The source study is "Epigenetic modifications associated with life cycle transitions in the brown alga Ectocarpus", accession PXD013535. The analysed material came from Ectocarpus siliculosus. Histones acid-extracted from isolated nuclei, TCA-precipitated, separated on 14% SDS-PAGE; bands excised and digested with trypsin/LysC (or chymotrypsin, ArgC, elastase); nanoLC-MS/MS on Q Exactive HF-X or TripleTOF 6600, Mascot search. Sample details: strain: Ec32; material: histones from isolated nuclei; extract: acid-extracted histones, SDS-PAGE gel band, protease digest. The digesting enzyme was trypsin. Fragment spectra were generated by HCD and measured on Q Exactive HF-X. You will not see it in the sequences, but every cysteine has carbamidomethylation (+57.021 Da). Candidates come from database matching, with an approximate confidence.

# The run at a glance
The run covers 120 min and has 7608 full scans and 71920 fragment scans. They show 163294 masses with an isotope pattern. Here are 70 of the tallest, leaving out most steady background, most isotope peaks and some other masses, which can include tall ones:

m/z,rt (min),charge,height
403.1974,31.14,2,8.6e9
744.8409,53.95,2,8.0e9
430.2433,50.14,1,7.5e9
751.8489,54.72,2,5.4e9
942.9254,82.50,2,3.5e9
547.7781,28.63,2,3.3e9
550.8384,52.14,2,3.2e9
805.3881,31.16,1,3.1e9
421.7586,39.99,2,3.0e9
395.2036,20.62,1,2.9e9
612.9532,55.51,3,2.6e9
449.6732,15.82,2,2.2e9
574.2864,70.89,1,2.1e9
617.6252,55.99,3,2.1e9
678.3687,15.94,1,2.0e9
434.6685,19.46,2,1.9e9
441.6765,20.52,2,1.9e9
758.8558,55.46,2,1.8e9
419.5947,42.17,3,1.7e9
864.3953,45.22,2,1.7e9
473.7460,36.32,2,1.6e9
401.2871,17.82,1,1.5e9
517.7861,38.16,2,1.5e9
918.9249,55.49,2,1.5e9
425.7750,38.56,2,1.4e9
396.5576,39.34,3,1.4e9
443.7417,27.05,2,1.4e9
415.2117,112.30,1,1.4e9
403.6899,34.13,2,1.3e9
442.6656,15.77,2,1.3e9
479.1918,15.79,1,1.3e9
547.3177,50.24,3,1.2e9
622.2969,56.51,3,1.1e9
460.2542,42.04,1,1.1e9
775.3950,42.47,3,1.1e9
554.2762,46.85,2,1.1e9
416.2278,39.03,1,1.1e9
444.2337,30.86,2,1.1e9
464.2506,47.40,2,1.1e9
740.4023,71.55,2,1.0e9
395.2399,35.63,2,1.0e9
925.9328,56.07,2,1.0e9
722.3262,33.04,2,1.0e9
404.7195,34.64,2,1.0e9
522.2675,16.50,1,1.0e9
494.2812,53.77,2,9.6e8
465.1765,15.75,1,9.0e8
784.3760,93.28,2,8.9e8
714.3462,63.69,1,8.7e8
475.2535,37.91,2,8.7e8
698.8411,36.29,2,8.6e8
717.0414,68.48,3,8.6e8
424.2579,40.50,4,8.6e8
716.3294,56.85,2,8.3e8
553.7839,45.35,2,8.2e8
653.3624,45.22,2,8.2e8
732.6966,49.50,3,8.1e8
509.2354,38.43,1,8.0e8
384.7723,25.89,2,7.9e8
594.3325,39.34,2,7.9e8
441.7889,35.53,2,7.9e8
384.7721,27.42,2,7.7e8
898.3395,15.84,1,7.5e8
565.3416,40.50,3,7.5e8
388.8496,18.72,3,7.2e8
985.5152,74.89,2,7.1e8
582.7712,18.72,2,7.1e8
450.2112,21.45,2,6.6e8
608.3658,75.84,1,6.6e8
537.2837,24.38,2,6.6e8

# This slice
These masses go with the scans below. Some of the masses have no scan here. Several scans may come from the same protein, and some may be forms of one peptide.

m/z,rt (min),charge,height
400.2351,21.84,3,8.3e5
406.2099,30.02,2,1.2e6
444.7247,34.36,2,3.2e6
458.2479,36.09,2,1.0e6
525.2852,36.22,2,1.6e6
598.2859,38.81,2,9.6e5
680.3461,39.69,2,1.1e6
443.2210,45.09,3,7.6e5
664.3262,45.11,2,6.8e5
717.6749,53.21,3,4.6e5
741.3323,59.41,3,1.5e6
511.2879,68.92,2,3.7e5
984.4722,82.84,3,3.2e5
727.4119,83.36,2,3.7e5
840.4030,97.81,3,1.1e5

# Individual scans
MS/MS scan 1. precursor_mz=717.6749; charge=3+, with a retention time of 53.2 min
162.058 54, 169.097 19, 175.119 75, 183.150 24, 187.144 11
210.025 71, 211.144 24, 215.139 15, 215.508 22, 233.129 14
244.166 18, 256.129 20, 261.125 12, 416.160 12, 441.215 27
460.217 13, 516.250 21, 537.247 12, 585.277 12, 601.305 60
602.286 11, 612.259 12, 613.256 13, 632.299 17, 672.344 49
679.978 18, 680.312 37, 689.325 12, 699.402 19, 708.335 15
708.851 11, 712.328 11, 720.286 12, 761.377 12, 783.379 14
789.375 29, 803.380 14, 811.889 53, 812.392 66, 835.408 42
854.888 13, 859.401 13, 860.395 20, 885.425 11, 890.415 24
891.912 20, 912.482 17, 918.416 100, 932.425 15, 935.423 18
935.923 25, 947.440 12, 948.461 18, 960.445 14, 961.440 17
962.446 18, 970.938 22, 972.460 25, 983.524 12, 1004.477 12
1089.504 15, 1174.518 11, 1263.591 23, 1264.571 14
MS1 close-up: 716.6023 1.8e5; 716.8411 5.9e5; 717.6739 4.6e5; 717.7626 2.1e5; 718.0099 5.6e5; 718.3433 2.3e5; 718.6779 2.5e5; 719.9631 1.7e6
Labelled peaks: 175.119 y1, 601.305 y6, 672.344 y7, 835.408 y8, 972.460 y9, 1263.591 y12, 632.299 y12++, 811.889 y15++, 891.912 y16++, 935.423 y17++, 970.938 y18++, 679.978 y19+++, 211.144 b2, 803.380 y15-NH3++, 183.150 a2, 256.129 PAS internal, 416.160 PASC internal, 680.312 y19+++ iso1, 812.392 y15++ iso1, 935.923 y17++ iso1
Rank 1: LPASCPYVGSFHYAPSAGNR
Assignment confidence: firm
Not ruled out: nothing close

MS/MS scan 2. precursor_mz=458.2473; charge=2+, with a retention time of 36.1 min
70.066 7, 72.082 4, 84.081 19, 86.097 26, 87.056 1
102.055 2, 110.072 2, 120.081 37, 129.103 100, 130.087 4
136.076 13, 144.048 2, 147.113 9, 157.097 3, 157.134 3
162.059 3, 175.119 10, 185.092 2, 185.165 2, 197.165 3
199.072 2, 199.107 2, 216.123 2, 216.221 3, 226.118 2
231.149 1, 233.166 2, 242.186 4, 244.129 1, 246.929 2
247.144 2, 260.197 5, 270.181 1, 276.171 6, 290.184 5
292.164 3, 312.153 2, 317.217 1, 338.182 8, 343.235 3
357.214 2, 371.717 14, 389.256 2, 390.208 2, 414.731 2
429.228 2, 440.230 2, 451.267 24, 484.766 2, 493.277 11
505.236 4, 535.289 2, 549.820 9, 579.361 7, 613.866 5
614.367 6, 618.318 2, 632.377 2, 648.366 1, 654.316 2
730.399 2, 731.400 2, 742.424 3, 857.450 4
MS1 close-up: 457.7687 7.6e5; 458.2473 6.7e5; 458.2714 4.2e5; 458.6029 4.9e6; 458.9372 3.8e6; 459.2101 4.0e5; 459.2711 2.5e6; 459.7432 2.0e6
Labelled peaks: 175.119 y1, 390.208 y4, 505.236 y5, 618.318 y6, 731.400 y7, 414.731 y8++, 185.092 b2, 157.097 a2, 270.181 a3, 70.066 Imm-P, 86.097 Imm-L/I
Rank 1: SPLLDASGR
Assignment confidence: good
Not ruled out: nothing close

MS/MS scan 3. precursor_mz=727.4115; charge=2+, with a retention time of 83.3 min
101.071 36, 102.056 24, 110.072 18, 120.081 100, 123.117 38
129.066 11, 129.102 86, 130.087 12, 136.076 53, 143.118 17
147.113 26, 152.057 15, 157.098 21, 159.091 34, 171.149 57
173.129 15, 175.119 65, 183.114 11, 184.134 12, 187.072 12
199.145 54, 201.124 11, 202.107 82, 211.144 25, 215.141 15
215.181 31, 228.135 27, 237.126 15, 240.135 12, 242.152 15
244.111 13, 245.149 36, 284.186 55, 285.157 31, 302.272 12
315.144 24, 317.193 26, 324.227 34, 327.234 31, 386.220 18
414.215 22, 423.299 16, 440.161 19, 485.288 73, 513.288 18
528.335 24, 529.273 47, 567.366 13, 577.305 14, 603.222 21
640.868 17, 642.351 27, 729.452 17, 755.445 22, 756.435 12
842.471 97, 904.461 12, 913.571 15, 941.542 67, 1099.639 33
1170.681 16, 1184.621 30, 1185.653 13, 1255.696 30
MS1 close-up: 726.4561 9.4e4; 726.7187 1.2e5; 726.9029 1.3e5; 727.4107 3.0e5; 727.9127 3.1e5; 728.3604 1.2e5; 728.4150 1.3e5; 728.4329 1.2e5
Labelled peaks: 175.119 y1, 317.193 y3, 529.273 y5, 642.351 y6, 755.445 y7, 842.471 y8, 941.542 y9, 1184.621 y11, 1255.696 y12, 199.145 b2, 513.288 b5, 414.215 y4-H2O, 171.149 a2, 485.288 a5, 228.135 VAG internal, 315.144 AGW internal, 324.227 LLP internal, 159.091 Imm-W
Rank 1: VVAGWVSLLPDAAR
Assignment confidence: firm
Not ruled out: nothing close

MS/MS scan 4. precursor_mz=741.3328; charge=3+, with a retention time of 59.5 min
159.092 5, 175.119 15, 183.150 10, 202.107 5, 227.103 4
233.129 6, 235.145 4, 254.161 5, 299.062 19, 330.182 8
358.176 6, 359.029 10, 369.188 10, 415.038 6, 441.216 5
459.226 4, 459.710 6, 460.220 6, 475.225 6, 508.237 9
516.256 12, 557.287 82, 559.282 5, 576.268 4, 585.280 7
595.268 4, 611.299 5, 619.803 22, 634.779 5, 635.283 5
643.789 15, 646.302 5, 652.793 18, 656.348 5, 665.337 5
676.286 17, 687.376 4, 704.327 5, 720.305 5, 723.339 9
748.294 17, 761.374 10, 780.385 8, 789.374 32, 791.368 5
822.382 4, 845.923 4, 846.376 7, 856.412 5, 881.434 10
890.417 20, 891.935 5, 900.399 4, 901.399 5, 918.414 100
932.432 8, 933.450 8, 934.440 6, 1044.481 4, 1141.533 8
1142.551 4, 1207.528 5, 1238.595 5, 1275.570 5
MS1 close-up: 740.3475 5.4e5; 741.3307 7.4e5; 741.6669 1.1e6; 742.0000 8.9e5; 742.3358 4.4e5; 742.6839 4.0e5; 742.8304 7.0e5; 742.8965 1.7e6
Labelled peaks: 175.119 y1, 358.176 y6++, 652.793 y12++, 595.268 b11++, 508.237 y10-H2O++, 643.789 y12-H2O++, 900.399 b9-H2O, 159.092 Imm-W, 901.399 b9-H2O iso1
Rank 1: SWSQTAAADRDSSSGNTSTHR
Assignment confidence: tentative
Not ruled out: nothing close

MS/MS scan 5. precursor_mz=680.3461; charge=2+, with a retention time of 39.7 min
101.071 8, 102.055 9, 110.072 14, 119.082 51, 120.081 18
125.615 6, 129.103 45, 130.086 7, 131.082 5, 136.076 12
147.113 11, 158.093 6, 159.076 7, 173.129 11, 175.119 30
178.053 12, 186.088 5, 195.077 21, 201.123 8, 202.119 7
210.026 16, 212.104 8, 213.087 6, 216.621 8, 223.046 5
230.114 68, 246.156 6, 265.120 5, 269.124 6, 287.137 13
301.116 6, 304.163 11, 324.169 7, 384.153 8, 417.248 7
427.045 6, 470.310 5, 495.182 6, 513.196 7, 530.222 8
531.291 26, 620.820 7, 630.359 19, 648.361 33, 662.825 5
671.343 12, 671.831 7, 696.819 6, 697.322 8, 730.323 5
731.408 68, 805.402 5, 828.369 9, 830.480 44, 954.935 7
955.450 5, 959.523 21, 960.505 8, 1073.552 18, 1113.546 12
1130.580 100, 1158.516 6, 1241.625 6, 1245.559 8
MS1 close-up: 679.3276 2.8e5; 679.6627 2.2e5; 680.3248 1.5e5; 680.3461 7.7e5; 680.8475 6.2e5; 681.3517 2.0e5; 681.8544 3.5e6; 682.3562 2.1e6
Labelled peaks: 175.119 y1, 304.163 y2, 417.248 y3, 531.291 y4, 630.359 y5, 731.408 y6, 830.480 y7, 959.523 y8, 1073.552 y9, 1130.580 y10, 230.114 b2, 287.137 b3, 530.222 b5, 158.093 y1-NH3, 1113.546 y10-NH3, 1241.625 y11-NH3, 620.820 y11-H2O++, 212.104 b2-H2O, 213.087 b2-NH3, 269.124 b3-H2O, 384.153 b4-NH3, 513.196 b5-NH3, 202.119 a2, 671.343 precursor-H2O++, 671.831 precursor-NH3++, 173.129 VT-CO internal, 186.088 QG internal, 201.123 VT internal, 301.116 GNE internal, 101.071 Imm-Q, 102.055 Imm-E
Rank 1: TQGNEVTVNIER
Assignment confidence: firm
Not ruled out: nothing close

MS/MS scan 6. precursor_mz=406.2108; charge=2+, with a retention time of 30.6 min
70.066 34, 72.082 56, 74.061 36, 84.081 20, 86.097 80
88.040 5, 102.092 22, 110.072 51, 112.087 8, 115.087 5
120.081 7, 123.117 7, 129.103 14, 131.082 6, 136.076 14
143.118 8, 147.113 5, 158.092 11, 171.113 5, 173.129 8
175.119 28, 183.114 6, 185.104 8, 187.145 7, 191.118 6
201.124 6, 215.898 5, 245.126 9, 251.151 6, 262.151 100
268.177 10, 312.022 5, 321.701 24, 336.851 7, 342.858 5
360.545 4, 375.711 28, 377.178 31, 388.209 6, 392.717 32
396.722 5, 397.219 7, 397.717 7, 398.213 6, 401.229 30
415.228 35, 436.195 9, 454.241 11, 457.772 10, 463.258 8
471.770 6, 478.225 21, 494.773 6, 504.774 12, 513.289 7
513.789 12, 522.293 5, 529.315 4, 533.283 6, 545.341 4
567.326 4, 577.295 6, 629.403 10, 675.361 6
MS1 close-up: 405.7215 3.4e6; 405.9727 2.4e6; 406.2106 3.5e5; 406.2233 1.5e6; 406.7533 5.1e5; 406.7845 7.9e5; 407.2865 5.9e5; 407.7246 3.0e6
Labelled peaks: -
Rank 1: unassigned

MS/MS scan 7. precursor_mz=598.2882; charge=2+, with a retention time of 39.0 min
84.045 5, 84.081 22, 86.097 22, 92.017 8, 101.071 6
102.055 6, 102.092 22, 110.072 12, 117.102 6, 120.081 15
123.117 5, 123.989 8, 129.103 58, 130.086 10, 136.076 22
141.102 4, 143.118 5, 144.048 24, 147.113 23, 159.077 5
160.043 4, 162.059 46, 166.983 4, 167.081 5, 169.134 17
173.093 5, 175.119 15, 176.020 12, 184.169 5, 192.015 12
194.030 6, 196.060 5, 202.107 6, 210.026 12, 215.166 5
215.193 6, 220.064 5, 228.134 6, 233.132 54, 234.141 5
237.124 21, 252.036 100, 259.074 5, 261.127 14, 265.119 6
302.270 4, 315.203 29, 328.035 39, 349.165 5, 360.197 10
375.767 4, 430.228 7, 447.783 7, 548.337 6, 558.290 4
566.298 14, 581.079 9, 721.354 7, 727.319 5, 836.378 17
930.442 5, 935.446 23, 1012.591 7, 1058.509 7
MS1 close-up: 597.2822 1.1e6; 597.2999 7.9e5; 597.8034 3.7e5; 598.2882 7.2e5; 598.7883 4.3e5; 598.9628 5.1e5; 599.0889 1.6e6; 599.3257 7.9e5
Labelled peaks: 147.113 y1, 315.203 y3, 430.228 y4, 558.290 y5, 721.354 y6, 836.378 y7, 935.446 y8, 261.127 b2, 360.197 b3, 129.103 y1-H2O, 130.086 y1-NH3, 233.132 a2, 84.045 Imm-Q-NH3, 84.081 Imm-K-NH3, 86.097 Imm-L/I, 101.071 Imm-Q, 136.076 Imm-Y
Rank 1: M(+15.99)IVDYQDPAK
Assignment confidence: firm
Not ruled out: nothing close

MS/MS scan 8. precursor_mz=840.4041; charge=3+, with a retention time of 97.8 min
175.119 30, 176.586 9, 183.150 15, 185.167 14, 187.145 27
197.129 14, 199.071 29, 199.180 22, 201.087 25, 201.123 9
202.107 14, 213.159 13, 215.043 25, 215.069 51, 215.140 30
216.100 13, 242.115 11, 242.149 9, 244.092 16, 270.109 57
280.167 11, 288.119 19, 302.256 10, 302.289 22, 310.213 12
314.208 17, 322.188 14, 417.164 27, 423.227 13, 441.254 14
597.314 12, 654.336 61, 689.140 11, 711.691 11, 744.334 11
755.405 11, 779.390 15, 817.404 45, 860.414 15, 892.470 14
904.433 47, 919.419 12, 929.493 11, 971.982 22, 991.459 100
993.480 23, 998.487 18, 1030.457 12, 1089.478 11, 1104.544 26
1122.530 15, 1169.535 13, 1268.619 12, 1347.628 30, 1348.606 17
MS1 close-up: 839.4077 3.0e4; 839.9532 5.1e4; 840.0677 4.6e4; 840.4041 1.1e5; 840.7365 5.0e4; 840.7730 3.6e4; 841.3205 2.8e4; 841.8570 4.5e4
Labelled peaks: 175.119 y1, 597.314 y4, 654.336 y5, 817.404 y6, 904.433 y7, 991.459 y8, 1104.544 y9, 1347.628 y11, 288.119 b3, 417.164 b4, 744.334 b7, 199.071 b2-H2O, 270.109 b3-H2O, 197.129 PV internal, 201.087 AE internal, 201.123 LS internal, 216.100 SQ internal, 244.092 NE internal, 441.254 PVML internal
Rank 1: DTAEPVMLSQVNELSSYGFFQR picked at isotope +1
Assignment confidence: firm
Not ruled out: nothing close

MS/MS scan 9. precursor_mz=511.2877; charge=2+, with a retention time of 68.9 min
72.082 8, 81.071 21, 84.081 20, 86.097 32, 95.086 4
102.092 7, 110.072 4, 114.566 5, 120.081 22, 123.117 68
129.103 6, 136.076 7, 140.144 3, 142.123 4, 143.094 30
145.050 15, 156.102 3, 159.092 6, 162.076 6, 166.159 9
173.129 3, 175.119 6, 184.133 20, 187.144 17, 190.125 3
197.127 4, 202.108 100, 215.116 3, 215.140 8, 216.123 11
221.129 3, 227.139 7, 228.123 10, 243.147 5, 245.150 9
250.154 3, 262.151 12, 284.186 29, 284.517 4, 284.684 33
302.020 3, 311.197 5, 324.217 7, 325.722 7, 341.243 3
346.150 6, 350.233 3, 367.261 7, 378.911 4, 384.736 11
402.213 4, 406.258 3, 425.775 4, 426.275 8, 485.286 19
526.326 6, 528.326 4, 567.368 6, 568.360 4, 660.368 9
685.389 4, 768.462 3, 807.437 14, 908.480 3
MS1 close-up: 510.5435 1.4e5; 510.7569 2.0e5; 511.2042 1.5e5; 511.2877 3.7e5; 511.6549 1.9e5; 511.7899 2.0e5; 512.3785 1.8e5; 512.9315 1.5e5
Labelled peaks: 175.119 y1, 262.151 y2, 660.368 y6, 807.437 y7, 908.480 y8, 215.140 b2, 197.127 b2-H2O, 187.144 a2, 86.097 Imm-L/I, 120.081 Imm-F
Rank 1: LTFGLLDSR
Assignment confidence: firm
Not ruled out: nothing close

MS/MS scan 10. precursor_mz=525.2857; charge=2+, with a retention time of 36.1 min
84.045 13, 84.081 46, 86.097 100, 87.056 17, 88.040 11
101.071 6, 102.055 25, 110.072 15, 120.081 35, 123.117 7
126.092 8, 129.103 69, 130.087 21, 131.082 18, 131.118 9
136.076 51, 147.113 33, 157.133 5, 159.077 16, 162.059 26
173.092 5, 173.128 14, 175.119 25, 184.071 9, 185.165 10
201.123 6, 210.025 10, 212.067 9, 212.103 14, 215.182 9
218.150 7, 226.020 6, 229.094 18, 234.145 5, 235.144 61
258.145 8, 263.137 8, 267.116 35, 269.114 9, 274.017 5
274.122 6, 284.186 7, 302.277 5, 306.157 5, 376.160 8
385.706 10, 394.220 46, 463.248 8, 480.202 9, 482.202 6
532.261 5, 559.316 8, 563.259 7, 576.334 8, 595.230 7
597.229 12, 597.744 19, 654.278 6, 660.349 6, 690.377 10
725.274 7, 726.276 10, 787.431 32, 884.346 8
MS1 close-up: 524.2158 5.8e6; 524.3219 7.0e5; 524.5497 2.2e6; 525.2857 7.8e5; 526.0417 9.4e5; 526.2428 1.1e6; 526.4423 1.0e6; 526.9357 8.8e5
Labelled peaks: 147.113 y1, 234.145 y2, 463.248 y4, 576.334 y5, 690.377 y6, 787.431 y7, 394.220 y7++, 263.137 b2, 129.103 y1-H2O, 130.087 y1-NH3, 559.316 y5-NH3, 385.706 y7-NH3++, 235.144 a2, 84.045 Imm-Q-NH3, 84.081 Imm-K-NH3, 86.097 Imm-L/I, 87.056 Imm-N, 101.071 Imm-Q, 136.076 Imm-Y
Rank 1: YVPNLTQSK
Assignment confidence: firm
Not ruled out: nothing close

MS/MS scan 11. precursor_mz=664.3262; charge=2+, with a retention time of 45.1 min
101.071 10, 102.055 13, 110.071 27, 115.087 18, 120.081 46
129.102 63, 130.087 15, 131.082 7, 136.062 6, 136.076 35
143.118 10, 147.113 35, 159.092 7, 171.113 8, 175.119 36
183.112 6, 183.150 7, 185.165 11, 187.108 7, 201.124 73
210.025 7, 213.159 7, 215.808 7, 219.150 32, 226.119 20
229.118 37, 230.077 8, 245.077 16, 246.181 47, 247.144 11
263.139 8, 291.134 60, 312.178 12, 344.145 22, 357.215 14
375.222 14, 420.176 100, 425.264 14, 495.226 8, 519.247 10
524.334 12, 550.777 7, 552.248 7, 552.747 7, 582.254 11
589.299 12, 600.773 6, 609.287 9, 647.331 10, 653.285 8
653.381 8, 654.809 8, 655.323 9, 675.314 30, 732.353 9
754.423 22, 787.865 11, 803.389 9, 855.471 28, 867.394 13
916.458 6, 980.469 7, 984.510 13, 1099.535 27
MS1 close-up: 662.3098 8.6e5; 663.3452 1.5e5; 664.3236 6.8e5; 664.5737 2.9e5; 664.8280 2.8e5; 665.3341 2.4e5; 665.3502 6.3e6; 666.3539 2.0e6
Labelled peaks: 175.119 y1, 312.178 y2, 425.264 y3, 524.334 y4, 653.381 y5, 754.423 y6, 855.471 y7, 984.510 y8, 1099.535 y9, 229.118 b2, 344.145 b3, 201.124 a2, 655.323 precursor-H2O++, 102.055 Imm-E, 110.071 Imm-H
Rank 1: DLDETTEVLHR
Assignment confidence: firm
Not ruled out: nothing close

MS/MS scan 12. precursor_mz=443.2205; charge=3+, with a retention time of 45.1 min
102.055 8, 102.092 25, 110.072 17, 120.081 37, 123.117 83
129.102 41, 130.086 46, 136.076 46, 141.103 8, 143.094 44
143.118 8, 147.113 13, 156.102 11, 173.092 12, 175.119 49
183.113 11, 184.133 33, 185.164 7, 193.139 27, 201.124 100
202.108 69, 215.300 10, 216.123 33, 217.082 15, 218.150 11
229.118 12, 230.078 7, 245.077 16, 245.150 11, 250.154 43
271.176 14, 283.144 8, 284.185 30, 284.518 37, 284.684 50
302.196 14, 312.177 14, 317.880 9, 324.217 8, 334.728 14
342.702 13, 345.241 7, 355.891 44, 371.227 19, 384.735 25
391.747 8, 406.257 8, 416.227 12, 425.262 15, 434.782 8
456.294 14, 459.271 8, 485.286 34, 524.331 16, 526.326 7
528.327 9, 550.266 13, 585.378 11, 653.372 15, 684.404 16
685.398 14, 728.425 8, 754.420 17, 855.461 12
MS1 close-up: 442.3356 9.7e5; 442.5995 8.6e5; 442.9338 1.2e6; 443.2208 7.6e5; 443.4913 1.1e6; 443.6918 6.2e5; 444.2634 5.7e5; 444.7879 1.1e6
Same neutral mass as scan 11, in a different charge state and at about the same time. Recurring here: scan 11's b2, y1, y2, y3, y4, y5, y6 and y7.
Labelled peaks: 175.119 y1, 312.177 y2, 425.262 y3, 524.331 y4, 653.372 y5, 754.420 y6, 855.461 y7, 550.266 y9++, 229.118 b2, 201.124 a2, 102.055 Imm-E, 110.072 Imm-H
Rank 1: DLDETTEVLHR
Assignment confidence: firm
Not ruled out: nothing close

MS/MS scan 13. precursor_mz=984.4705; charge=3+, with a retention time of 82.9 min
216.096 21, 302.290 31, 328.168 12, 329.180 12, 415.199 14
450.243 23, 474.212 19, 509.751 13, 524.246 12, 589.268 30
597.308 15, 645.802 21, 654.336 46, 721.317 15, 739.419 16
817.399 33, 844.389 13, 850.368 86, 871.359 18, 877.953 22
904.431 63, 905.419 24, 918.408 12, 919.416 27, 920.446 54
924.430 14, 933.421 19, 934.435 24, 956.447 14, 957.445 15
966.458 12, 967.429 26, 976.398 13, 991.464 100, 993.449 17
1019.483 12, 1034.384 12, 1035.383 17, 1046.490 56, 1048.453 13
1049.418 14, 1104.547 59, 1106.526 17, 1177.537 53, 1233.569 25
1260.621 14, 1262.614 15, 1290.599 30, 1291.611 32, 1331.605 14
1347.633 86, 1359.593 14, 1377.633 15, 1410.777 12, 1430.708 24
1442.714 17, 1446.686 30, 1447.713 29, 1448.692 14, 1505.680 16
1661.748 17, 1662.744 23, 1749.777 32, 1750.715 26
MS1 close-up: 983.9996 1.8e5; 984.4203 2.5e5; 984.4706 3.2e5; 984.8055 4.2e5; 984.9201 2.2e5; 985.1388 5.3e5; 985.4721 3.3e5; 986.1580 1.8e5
Labelled peaks: 450.243 y3, 597.308 y4, 654.336 y5, 817.399 y6, 904.431 y7, 991.464 y8, 1104.547 y9, 1233.569 y10, 1347.633 y11, 1446.686 y12, 721.317 b6, 850.368 b7, 474.212 b8++, 1046.490 b9, 1177.537 b10, 589.268 b10++, 1290.599 b11, 645.802 b11++, 1377.633 b12, 1505.680 b13, 924.430 b16++, 1262.614 a11, 216.096 SQ internal, 328.168 PVM internal, 329.180 LSQ internal, 1291.611 b11 iso1
Rank 1: YNRDTAEPVMLSQVNELSSYGFFQR
Assignment confidence: firm
Not ruled out: nothing close

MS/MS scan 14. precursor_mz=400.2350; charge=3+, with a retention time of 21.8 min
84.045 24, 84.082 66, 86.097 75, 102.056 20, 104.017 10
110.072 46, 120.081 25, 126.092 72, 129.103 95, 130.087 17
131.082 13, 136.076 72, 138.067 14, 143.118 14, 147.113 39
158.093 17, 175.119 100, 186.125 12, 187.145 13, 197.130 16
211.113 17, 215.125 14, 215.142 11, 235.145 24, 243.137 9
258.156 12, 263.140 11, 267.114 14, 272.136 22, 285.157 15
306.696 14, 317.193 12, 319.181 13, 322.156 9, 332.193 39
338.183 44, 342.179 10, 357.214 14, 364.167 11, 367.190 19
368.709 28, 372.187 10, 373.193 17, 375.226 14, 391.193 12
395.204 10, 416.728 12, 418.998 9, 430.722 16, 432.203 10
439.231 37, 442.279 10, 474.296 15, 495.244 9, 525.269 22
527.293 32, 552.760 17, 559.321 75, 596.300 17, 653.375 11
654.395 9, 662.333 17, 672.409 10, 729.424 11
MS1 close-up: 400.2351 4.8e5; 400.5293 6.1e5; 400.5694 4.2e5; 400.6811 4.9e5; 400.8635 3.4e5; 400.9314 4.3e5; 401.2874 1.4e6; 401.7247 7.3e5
Labelled peaks: -
Rank 1: no reliable match

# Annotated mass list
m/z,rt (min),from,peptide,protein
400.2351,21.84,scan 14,no label,-
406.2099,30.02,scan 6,no label,-
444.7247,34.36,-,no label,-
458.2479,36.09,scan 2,SPLLDASGR,UCH
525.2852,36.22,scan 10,YVPNLTQSK,Coenzyme Q-binding protein COQ10 START domain-containing protein (D7G841)
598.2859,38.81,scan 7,M(+15.99)IVDYQDPAK,SNR10
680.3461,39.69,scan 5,TQGNEVTVNIER,Coenzyme Q-binding protein COQ10 START domain-containing protein (D7G841)
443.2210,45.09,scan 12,DLDETTEVLHR,SNR10
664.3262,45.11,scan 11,DLDETTEVLHR,SNR10
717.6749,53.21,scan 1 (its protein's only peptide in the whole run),LPASCPYVGSFHYAPSAGNR,Protein kinase domain-containing protein (D7FJF9) (rests on one peptide)
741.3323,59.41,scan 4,SWSQTAAADRDSSSGNTSTHR (uncertain),"Calponin (D8LSA8), if the peptide is right"
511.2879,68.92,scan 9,LTFGLLDSR,Coenzyme Q-binding protein COQ10 START domain-containing protein (D7G841)
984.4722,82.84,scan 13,YNRDTAEPVMLSQVNELSSYGFFQR,SNR10
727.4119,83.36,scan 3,VVAGWVSLLPDAAR,UCH
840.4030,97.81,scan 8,DTAEPVMLSQVNELSSYGFFQR picked at isotope +1,SNR10

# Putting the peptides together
- Scans 2 and 3: 2 peptides of Ubiquitin domain-containing protein (UCH, D8LE96). These scans cover residues 1453-1461 and 3232-3245 of its 3996 residues.
- Scans 5, 9 and 10: 3 peptides of Coenzyme Q-binding protein COQ10 START domain-containing protein (Esi_0087_0008, D7G841). These scans cover residues 9-20, 54-62 and 110-118 of its 271 residues.
- Scans 7, 8, 11, 12 and 13: 4 peptides of Soluble NSF Attachment Protein (SNAP) Receptor (SNARE) (SNR10, D7G927). These scans cover residues 11-35, 126-135 and 145-155 of its 198 residues.